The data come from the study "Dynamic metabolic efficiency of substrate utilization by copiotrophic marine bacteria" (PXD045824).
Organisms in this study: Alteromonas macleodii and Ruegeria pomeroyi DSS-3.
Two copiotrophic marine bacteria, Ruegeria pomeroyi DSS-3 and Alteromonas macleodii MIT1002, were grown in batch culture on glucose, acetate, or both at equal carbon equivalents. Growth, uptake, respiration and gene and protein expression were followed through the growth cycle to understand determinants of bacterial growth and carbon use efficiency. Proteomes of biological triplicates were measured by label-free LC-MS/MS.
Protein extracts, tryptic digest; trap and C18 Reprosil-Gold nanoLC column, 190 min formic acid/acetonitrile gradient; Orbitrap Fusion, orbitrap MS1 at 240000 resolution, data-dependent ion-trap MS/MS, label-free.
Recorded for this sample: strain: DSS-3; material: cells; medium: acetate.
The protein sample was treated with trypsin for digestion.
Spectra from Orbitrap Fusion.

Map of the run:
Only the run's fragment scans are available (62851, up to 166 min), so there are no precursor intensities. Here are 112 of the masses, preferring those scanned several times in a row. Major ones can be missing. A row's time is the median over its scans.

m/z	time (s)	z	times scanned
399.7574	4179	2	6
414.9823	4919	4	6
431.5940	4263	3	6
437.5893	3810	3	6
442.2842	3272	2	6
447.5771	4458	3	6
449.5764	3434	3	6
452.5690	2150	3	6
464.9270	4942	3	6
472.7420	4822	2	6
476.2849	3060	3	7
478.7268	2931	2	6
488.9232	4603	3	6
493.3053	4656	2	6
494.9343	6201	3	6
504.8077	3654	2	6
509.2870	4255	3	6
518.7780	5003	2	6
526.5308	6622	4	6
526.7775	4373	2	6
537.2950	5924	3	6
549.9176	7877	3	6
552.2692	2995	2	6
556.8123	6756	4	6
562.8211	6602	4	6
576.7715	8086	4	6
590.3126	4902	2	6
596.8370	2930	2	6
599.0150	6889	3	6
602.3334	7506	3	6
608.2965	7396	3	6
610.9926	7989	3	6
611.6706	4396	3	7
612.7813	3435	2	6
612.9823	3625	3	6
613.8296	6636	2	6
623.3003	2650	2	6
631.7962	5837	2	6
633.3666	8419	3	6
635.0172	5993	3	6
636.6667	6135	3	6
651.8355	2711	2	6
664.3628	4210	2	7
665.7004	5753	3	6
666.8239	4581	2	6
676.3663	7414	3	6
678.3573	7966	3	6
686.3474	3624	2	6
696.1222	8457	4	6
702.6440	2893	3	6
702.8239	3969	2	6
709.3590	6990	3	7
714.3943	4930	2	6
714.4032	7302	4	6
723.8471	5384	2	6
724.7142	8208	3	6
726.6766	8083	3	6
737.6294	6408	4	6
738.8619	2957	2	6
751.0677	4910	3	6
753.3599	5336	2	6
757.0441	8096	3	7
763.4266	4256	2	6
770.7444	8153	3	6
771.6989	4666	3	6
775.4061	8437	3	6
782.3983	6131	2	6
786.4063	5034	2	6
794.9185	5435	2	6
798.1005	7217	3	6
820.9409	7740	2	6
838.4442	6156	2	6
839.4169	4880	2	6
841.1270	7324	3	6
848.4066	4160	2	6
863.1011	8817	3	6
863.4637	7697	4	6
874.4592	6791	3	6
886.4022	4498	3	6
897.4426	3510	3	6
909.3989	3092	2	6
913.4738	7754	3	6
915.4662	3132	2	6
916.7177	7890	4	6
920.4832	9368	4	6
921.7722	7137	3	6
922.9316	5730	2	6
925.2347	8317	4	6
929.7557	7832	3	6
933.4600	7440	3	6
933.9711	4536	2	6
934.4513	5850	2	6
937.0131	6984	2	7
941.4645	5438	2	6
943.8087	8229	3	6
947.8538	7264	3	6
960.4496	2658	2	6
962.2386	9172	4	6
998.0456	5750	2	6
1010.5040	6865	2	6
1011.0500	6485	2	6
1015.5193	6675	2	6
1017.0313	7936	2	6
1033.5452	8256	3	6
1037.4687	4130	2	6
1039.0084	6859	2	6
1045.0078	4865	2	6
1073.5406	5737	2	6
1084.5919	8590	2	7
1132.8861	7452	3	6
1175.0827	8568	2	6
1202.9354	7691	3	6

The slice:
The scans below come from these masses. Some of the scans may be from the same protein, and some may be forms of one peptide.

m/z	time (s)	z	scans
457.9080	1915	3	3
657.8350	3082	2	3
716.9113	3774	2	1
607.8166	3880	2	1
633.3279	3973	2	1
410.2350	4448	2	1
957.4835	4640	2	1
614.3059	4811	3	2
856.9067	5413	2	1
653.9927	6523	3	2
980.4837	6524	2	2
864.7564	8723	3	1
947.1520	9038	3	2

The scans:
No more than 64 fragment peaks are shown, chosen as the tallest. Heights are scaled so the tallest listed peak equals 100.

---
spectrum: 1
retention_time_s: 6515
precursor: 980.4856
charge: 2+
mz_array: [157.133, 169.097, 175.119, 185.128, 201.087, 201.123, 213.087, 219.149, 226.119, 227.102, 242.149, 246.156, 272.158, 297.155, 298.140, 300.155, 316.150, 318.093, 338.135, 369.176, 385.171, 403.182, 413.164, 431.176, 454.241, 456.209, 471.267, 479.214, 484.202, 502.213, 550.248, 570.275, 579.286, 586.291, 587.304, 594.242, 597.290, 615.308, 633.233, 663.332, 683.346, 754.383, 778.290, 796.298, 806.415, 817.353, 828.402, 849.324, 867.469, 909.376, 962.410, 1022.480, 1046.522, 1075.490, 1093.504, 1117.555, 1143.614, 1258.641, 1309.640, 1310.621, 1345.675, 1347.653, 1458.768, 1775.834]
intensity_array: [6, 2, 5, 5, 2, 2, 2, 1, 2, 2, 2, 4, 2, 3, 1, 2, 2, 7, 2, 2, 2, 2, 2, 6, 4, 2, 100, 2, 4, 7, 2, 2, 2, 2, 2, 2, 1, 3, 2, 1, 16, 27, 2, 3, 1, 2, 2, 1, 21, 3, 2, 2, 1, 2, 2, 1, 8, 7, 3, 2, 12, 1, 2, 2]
Fragment ions:
175.119: y1
246.156: y2
471.267: y5
586.291: y6
683.346: y7
754.383: y8
867.469: y9
1143.614: y11
1258.641: y12
1345.675: y13
1458.768: y14
1775.834: y17
185.128: b2
272.158: b3
502.213: b5
817.353: b8
1093.504: b10
454.241: y5-NH3
369.176: b4-H2O
484.202: b5-H2O
597.290: b6-H2O
962.410: b9-H2O
1075.490: b10-H2O
157.133: a2
169.097: int(AP)
201.123: int(IS)
213.087: int(PD)
226.119: int(PGA)
297.155: int(PGAA)
298.140: int(ISD-H2O)
316.150: int(ISD)
318.093: int(SDD)
431.176: int(ISDD)
479.214: int(LSDY)
Top hit: AISDDLSDYIIAPDPGAAR
Probability: 99%
Also possible: none
Source protein: Sulfur carrier protein FdhD (fdhD, Q5LX92)

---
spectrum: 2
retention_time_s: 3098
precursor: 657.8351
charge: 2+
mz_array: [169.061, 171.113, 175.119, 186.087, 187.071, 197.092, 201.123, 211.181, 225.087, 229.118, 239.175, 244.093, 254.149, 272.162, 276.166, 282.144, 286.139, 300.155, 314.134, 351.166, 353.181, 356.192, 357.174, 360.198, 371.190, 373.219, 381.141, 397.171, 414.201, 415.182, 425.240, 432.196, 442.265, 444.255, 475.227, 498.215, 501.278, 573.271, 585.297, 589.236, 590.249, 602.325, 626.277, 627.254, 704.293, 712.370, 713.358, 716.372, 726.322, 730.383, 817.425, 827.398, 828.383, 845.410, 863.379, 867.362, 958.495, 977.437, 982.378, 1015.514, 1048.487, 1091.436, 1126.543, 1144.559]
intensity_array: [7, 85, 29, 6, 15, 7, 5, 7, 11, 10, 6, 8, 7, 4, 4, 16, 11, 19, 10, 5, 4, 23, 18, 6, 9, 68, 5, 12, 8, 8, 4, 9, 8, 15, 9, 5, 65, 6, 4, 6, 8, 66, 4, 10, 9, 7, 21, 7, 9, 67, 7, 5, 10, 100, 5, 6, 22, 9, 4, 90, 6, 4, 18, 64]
Fragment ions:
175.119: y1
276.166: y2
373.219: y3
444.255: y4
501.278: y5
602.325: y6
730.383: y7
845.410: y8
958.495: y9
1015.514: y10
1144.559: y11
171.113: b2
300.155: b3
357.174: b4
356.192: y3-NH3
712.370: y7-H2O
827.398: y8-H2O
828.383: y8-NH3
414.201: y8-H2O++
1126.543: y11-H2O
282.144: b3-H2O
272.162: a3
169.061: int(EG-H2O)
187.071: int(EG)
201.123: int(VE-CO)
229.118: int(VE)
244.093: int(DQ)
286.139: int(VEG)
415.182: int(EGLD)
Top hit: AVEGLDQTGAPTR
Probability: 99%
Also possible: none
Source protein: Sulfur carrier protein FdhD (fdhD, Q5LX92)
Apparently also in the isolation window: IGPAC(cam)TIQDQGR [z=2] - y3 360.198, y4 475.227, y6 716.372, y9 1048.487

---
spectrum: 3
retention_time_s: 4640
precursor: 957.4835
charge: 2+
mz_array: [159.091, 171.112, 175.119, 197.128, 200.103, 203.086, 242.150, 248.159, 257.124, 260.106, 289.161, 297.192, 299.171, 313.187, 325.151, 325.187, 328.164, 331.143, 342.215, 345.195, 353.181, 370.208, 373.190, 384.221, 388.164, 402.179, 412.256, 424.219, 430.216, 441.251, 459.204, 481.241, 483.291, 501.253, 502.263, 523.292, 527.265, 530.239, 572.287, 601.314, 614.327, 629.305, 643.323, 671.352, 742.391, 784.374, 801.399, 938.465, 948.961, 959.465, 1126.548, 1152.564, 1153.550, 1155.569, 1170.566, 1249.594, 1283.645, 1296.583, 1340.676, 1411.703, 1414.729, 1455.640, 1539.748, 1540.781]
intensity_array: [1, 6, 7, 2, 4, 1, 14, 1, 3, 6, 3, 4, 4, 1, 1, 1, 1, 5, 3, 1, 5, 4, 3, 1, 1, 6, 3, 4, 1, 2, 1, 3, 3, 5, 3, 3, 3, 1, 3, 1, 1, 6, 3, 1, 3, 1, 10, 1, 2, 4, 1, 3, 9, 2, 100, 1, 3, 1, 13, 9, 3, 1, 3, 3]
Fragment ions: no assignments
Top hit: not identified
A peptide near this m/z would explain some peaks: VAAMQAGIPNGTPAMNVNR [z=2] - b2 171.112, y1 175.119, b3 242.150, y2 289.161, b4 373.190, b5 501.253, b6 572.287, b7 629.305, b8 742.391, y7 801.399, y11 1170.566, y12 1283.645, y13 1340.676, y14 1411.703

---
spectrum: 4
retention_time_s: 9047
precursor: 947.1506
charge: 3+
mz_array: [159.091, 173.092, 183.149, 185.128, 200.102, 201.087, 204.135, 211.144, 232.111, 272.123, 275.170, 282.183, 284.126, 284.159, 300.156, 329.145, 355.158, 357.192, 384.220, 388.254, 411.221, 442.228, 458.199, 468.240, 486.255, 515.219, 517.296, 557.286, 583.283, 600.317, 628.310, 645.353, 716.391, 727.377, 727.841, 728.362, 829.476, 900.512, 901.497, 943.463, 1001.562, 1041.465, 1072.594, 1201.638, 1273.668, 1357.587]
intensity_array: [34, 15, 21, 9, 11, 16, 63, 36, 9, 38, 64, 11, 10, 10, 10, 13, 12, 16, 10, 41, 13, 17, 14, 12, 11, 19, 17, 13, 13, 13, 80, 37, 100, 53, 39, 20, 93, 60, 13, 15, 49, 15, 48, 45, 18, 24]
Fragment ions:
204.135: y2
275.170: y3
388.254: y4
517.296: y5
645.353: y6
716.391: y7
829.476: y8
900.512: y9
1001.562: y10
1072.594: y11
1201.638: y12
272.123: b3
458.199: b4
515.219: b5
628.310: b6
727.377: b7
943.463: b9
600.317: a6
173.092: int(AT)
183.149: int(PL-CO)
185.128: int(LA)
200.102: int(AQ)
201.087: int(AE)
211.144: int(PL)
282.183: int(PLA)
300.156: int(DLA)
329.145: int(AQE)
357.192: int(WGL)
384.220: int(ALAQ)
411.221: int(PLAE)
442.228: int(LAQE)
159.091: immonium W
Top hit: AAEWGLVTDLADDPLAEATALAQEIAGK
Probability: 99%
Also possible: none
Source protein: Enoyl-CoA hydratase/isomerase family protein (SPO3025, Q5LP27)

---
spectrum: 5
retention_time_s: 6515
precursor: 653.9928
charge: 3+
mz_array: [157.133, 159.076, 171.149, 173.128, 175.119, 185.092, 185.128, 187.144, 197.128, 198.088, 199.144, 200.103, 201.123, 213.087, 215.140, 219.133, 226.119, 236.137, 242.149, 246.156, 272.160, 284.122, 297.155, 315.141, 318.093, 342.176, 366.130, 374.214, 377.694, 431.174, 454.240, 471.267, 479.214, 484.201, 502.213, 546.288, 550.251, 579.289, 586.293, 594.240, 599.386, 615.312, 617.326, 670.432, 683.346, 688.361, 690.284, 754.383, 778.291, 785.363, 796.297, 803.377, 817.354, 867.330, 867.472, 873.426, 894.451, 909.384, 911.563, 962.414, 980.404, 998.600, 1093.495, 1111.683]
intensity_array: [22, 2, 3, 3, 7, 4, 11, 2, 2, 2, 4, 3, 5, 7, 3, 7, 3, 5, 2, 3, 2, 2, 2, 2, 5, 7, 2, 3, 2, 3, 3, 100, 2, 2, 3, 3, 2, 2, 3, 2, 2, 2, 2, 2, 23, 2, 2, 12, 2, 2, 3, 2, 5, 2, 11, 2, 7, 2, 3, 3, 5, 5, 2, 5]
The same neutral mass as scan 1, at another charge and at about the same time. Recurring here: scan 1's b10, y1, y2, y5, y6, y7, y8 and y9.
Fragment ions:
175.119: y1
246.156: y2
374.214: y4
471.267: y5
236.137: y5++
586.293: y6
683.346: y7
342.176: y7++
754.383: y8
377.694: y8++
867.472: y9
185.128: b2
272.160: b3
502.213: b5
817.354: b8
1093.495: b10
454.240: y5-NH3
484.201: b5-H2O
962.414: b9-H2O
157.133: a2
173.128: int(IS-CO)
185.092: int(PD-CO)
200.103: int(GAA)
201.123: int(IS)
213.087: int(PD)
226.119: int(PGA)
284.122: int(APD)
297.155: int(PGAA)
318.093: int(SDD)
366.130: int(SDY)
431.174: int(ISDD)
479.214: int(LSDY)
Top hit: AISDDLSDYIIAPDPGAAR
Probability: 99%
Also possible: none
Source protein: Sulfur carrier protein FdhD (fdhD, Q5LX92)
Apparently also in the isolation window: ALGDVTVLAAGASAAAAGEAAAK [z=3] - b3 242.149, y6 546.288, y7 617.326, y8 688.361

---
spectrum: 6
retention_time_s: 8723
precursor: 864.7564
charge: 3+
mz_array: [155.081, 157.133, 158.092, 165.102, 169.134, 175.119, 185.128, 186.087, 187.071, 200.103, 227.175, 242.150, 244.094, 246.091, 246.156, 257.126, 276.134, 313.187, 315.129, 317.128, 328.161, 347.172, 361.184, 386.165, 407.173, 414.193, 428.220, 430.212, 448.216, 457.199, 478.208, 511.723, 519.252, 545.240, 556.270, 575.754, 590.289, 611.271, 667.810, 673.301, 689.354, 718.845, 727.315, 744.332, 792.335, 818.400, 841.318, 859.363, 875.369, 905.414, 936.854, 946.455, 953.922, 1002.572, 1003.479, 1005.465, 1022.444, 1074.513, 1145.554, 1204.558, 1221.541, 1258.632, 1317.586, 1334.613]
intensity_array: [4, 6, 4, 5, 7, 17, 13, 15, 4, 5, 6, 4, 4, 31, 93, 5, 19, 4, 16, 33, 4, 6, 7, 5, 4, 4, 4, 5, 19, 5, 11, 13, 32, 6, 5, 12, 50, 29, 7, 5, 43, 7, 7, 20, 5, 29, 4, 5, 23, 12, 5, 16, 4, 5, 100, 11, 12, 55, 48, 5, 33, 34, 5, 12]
Fragment ions:
175.119: y1
246.156: y2
361.184: y3
448.216: y4
519.252: y5
590.289: y6
689.354: y7
818.400: y8
946.455: y9
1003.479: y10
1074.513: y11
1145.554: y12
1258.632: y13
246.091: b2
317.128: b3
430.212: b4
545.240: b5
673.301: b6
744.332: b7
875.369: b8
1022.444: b9
1221.541: b11
1334.613: b12
158.092: y1-NH3
727.315: b7-NH3
1317.586: b12-NH3
157.133: int(AL-CO)
185.128: int(AL)
186.087: int(NA)
187.071: int(DA)
200.103: int(QA)
227.175: int(II)
242.150: int(VAA)
244.094: int(DQ)
257.126: int(AGQ)
276.134: int(FQ)
313.187: int(QAI)
315.129: int(DQA)
328.161: int(AAGQ)
347.172: int(FQA)
386.165: int(AGQE)
407.173: int(MFQ)
478.208: int(QAMF)
Top hit: MNALDQAMFQAIIAAGQEVAASDAR
Probability: 99%
Also possible: none
Source protein: Enoyl-CoA hydratase/isomerase family protein (SPO3025, Q5LP27)

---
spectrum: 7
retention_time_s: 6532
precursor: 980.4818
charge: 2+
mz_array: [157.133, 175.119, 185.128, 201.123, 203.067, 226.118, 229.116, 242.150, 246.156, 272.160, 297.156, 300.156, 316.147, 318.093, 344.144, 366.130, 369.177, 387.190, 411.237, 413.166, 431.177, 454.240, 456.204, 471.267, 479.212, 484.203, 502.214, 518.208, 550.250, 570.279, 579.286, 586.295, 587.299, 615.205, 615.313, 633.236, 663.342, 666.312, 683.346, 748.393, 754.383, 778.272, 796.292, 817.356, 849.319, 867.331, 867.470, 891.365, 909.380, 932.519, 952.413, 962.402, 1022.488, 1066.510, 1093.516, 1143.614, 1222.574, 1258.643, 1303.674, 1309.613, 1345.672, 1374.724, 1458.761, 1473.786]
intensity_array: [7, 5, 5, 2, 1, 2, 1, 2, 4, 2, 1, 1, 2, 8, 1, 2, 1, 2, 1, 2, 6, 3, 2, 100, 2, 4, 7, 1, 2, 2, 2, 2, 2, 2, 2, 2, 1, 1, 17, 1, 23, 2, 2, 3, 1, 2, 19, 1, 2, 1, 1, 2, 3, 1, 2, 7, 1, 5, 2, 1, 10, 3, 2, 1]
The same neutral mass as scan 5, in a different charge state and at about the same time. Recurring here: that scan's b8, y1, y2, y5, y6, y7, y8 and y9.
Fragment ions:
175.119: y1
246.156: y2
471.267: y5
586.295: y6
683.346: y7
754.383: y8
867.470: y9
1143.614: y11
1258.643: y12
1345.672: y13
1458.761: y14
185.128: b2
272.160: b3
387.190: b4
502.214: b5
817.356: b8
454.240: y5-NH3
369.177: b4-H2O
484.203: b5-H2O
962.402: b9-H2O
157.133: a2
201.123: int(IS)
203.067: int(SD)
226.118: int(PGA)
297.156: int(PGAA)
316.147: int(ISD)
318.093: int(SDD)
344.144: int(DDL)
366.130: int(SDY)
431.177: int(ISDD)
479.212: int(LSDY)
Top hit: AISDDLSDYIIAPDPGAAR
Probability: 99%
Also possible: none
Source protein: Sulfur carrier protein FdhD (fdhD, Q5LX92)

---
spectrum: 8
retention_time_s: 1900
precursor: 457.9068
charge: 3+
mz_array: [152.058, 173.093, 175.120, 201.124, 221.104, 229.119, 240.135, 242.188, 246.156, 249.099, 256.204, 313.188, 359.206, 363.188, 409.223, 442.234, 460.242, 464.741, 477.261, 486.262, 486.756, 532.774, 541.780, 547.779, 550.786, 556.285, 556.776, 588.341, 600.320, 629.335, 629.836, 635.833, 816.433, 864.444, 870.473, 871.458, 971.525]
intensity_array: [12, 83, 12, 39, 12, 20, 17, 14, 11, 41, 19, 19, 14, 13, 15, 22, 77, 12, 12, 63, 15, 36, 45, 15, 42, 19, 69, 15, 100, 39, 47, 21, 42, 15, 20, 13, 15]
Fragment ions:
870.473: y7
971.525: y8
486.262: y8++
550.786: y9++
600.320: y10++
635.833: y11++
173.093: b2
242.188: y2-H2O
477.261: y8-H2O++
541.780: y9-H2O++
Top hit: TAVETSHEEKLK
Probability: 90%
Also possible: none
Source protein: Sulfur carrier protein FdhD (fdhD, Q5LX92)

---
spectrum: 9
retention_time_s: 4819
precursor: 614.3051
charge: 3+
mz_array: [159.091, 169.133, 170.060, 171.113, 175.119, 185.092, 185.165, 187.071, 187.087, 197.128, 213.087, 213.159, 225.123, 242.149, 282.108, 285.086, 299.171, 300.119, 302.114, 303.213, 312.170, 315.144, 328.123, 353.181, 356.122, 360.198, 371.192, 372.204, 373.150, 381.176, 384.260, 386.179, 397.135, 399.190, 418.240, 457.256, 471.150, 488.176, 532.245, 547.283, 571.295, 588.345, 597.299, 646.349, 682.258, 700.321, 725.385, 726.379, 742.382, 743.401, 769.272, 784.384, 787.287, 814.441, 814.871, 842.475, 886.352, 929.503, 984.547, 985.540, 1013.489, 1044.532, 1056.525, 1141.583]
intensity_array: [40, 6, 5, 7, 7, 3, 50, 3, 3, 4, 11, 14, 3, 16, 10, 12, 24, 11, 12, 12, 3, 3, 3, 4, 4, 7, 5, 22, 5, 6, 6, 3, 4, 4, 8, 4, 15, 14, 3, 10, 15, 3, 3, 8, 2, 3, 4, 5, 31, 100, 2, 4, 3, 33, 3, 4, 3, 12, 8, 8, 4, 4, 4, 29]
Fragment ions:
303.213: y2
418.240: y3
547.283: y4
646.349: y5
743.401: y6
372.204: y6++
842.475: y7
929.503: y8
1044.532: y9
1141.583: y10
571.295: y10++
814.871: y14++
213.159: b2
725.385: y6-H2O
726.379: y6-NH3
185.165: a2
169.133: int(VP-CO)
185.092: int(DP-CO)
187.071: int(DA)
197.128: int(VP)
213.087: int(DP)
282.108: int(PDS-H2O)
300.119: int(PDS)
302.114: int(WD)
373.150: int(WDA)
488.176: int(WDAD)
597.299: int(PVEDR)
159.091: immonium W
Top hit: LVWDADPDSVPVEDRK
Probability: 99%
Also possible: none
Source protein: Sulfur carrier protein FdhD (fdhD, Q5LX92)
Apparently also in the isolation window: AVAGWPLGDGQR [z=2] - b2 171.113, y1 175.119, b3 242.149, b4 299.171, y3 360.198, y5 532.245, y7 742.382, y10 1056.525

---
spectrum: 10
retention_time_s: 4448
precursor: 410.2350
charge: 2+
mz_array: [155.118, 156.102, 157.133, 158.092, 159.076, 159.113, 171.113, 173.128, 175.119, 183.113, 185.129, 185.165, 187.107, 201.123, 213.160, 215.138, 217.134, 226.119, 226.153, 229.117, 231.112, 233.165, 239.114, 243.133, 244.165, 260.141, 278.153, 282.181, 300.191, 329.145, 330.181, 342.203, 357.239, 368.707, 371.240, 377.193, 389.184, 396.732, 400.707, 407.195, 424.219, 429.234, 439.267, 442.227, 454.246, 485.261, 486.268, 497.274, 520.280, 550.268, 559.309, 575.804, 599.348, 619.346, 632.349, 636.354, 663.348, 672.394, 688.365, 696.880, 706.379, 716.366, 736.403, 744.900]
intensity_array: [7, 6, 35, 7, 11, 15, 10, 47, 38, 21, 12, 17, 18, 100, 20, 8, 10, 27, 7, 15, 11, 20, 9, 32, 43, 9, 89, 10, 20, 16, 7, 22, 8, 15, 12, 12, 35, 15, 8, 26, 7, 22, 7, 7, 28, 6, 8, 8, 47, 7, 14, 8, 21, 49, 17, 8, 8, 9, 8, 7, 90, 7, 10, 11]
Fragment ions:
278.153: y2
407.195: y3
520.280: y4
619.346: y5
706.379: y6
201.123: b2
300.191: b3
260.141: y2-H2O
389.184: y3-H2O
688.365: y6-H2O
183.113: b2-H2O
282.181: b3-H2O
173.128: a2
159.113: int(SV-CO)
185.165: int(VL-CO)
187.107: int(SV)
213.160: int(VL)
215.138: int(LE-CO)
243.133: int(LE)
342.203: int(VLE)
429.234: int(SVLE)
Top hit: LSVLEMK
Probability: 99%
Also possible: none
Source protein: Enoyl-CoA hydratase/isomerase family protein (SPO3025, Q5LP27)

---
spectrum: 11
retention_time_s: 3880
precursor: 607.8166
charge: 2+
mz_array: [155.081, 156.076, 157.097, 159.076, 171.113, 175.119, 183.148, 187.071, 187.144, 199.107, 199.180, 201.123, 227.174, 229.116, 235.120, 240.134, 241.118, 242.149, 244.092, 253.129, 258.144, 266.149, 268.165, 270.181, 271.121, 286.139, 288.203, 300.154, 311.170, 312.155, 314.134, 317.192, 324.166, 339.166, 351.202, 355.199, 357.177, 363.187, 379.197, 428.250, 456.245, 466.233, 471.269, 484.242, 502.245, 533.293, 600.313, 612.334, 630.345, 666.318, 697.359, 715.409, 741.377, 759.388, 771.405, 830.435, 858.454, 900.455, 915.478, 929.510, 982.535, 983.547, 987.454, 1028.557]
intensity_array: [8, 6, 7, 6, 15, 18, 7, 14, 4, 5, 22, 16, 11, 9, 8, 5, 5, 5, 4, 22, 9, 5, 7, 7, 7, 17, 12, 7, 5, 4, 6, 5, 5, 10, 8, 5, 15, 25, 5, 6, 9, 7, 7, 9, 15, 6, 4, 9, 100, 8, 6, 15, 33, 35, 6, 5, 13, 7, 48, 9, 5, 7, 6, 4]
Fragment ions:
363.187: y3
533.293: y5
630.345: y6
759.388: y7
858.454: y8
915.478: y9
1028.557: y10
187.071: b2
300.154: b3
357.177: b4
456.245: b5
258.144: y2-H2O
612.334: y6-H2O
741.377: y7-H2O
339.166: b4-H2O
159.076: a2
428.250: a5
155.081: int(PG)
157.097: int(GV)
171.113: int(LG)
201.123: int(LS)
229.116: int(DL)
268.165: int(PGL)
270.181: int(LGV)
286.139: int(DLG)
355.199: int(PGLS)
484.242: int(PGLSE)
Top hit: ADLGVEPGLSEK
Probability: 99%
Also possible: none
Source protein: TfoX N-terminal domain-containing protein (SPO2347, Q5LQY5)

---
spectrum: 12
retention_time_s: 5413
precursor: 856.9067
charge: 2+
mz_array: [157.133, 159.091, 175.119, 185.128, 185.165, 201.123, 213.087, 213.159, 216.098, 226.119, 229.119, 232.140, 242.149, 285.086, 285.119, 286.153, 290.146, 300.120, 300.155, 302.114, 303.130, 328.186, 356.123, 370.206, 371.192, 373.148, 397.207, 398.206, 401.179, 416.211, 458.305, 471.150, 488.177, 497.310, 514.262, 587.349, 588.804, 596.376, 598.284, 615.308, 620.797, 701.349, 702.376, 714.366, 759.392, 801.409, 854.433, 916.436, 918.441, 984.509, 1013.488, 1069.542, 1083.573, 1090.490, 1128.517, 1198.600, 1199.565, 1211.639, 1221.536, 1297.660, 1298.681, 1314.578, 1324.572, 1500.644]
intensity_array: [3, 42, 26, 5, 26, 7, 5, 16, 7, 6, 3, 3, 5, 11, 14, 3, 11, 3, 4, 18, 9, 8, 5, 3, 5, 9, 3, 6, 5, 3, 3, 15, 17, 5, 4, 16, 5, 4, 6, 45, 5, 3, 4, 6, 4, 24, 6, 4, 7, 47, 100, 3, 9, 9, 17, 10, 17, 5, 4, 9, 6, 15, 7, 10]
Against scan 9, this peptide measures about 128.09 Da lighter. Shared peaks include that scan's b2. Moved by the same mass: that scan's y2 to 175.119 (y1 here), y3 to 290.146 (y2 here), y6 to 615.308 (y5 here), y8 to 801.409 (y7 here), y9 to 916.436 (y8 here).
Fragment ions:
175.119: y1
290.146: y2
615.308: y5
801.409: y7
916.436: y8
1013.488: y9
1128.517: y10
1314.578: y12
213.159: b2
514.262: b4
401.179: y3-H2O
598.284: y5-NH3
185.165: a2
201.123: int(VE-CO)
213.087: int(DP)
229.119: int(VE)
286.153: int(VW)
300.120: int(PDS)
302.114: int(WD)
373.148: int(WDA)
488.177: int(WDAD)
159.091: immonium W
Top hit: LVWDADPDSVPVEDR
Probability: 99%
Also possible: none
Source protein: Sulfur carrier protein FdhD (fdhD, Q5LX92)

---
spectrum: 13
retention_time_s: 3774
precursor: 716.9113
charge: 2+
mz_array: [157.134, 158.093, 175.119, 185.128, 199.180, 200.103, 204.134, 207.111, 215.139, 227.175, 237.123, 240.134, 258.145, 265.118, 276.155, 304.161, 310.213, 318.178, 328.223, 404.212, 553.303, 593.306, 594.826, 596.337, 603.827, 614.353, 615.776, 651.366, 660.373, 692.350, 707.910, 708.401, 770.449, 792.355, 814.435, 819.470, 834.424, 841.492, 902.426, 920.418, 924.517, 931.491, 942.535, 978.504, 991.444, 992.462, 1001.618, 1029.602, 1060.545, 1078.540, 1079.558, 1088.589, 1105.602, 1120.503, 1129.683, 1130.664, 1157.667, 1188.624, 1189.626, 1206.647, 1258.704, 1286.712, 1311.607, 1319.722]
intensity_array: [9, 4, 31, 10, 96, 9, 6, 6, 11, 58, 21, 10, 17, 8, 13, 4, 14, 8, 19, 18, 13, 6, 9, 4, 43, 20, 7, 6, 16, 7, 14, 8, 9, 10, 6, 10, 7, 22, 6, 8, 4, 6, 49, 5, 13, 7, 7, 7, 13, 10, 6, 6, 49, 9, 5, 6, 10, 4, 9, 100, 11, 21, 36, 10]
Fragment ions:
276.155: y2
404.212: y4
614.353: y6
770.449: y7
841.492: y8
942.535: y9
1105.602: y10
553.303: y10++
1206.647: y11
603.827: y11++
1319.722: y12
660.373: y12++
227.175: b2
328.223: b3
819.470: b7
1029.602: b9
1157.667: b11
1286.712: b12
258.145: y2-H2O
596.337: y6-H2O
924.517: y9-H2O
1188.624: y11-H2O
1189.626: y11-NH3
594.826: y11-H2O++
651.366: y12-H2O++
310.213: b3-H2O
199.180: a2
1001.618: a9
707.910: p-H2O++
708.401: p-NH3++
215.139: int(LT)
237.123: int(TY-CO)
265.118: int(TY)
Top hit: LLTYTARPIGAEK
Probability: 99%
Also possible: none
Source protein: Enoyl-CoA hydratase/isomerase family protein (SPO3025, Q5LP27)

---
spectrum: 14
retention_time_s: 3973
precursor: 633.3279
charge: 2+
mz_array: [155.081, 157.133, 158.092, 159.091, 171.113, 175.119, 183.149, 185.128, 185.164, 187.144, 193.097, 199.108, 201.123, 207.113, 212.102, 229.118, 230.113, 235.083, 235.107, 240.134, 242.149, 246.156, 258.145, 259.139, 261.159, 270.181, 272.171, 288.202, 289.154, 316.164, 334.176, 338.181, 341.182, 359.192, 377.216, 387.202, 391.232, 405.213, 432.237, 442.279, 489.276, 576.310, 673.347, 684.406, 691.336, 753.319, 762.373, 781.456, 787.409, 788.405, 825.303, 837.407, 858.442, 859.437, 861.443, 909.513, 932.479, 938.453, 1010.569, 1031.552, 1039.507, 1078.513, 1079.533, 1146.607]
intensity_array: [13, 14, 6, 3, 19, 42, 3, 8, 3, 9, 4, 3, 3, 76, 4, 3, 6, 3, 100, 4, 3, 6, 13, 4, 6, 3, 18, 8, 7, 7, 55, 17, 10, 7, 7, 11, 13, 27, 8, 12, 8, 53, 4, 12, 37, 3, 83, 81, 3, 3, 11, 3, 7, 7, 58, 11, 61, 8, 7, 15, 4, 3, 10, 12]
Fragment ions:
175.119: y1
489.276: y5
576.310: y6
691.336: y7
762.373: y8
861.443: y9
932.479: y10
1031.552: y11
235.107: b2
334.176: b3
405.213: b4
158.092: y1-NH3
259.139: y2-NH3
316.164: b3-H2O
387.202: b4-H2O
207.113: a2
377.216: a4
171.113: int(VA)
201.123: int(VT)
240.134: int(GVT-H2O)
242.149: int(AVA)
258.145: int(GVT)
270.181: int(VAV)
Top hit: SFVAVADSGGVTR
Probability: 99%
Also possible: none
Source protein: Transcriptional regulator, LysR family (SPO2961, Q5LP87)

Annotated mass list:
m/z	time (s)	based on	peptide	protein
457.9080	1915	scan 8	TAVETSHEEKLK	fdhD
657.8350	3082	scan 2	AVEGLDQTGAPTR	fdhD
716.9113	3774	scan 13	LLTYTARPIGAEK	Enoyl-CoA hydratase/isomerase family protein (Q5LP27)
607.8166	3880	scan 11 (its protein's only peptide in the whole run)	ADLGVEPGLSEK	TfoX N-terminal domain-containing protein (Q5LQY5) (rests on one peptide)
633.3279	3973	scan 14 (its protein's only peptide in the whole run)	SFVAVADSGGVTR	Transcriptional regulator, LysR family (Q5LP87) (rests on one peptide)
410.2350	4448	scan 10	LSVLEMK	Enoyl-CoA hydratase/isomerase family protein (Q5LP27)
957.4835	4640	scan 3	unlabelled	-
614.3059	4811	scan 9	LVWDADPDSVPVEDRK	fdhD
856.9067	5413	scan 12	LVWDADPDSVPVEDR	fdhD
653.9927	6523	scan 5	AISDDLSDYIIAPDPGAAR	fdhD
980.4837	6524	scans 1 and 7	AISDDLSDYIIAPDPGAAR	fdhD
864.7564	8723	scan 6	MNALDQAMFQAIIAAGQEVAASDAR	Enoyl-CoA hydratase/isomerase family protein (Q5LP27)
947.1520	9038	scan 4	AAEWGLVTDLADDPLAEATALAQEIAGK	Enoyl-CoA hydratase/isomerase family protein (Q5LP27)

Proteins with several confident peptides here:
- Scans 1, 2, 5, 7, 8, 9 and 12: 5 peptides of Sulfur carrier protein FdhD (fdhD, Q5LX92). These scans cover residues 2-20, 24-36, 100-111 and 271-286 of its 293 residues.
- Scans 4, 6, 10 and 13: 4 peptides of Enoyl-CoA hydratase/isomerase family protein (SPO3025, Q5LP27). These scans cover residues 23-47, 134-140 and 164-204 of its 260 residues.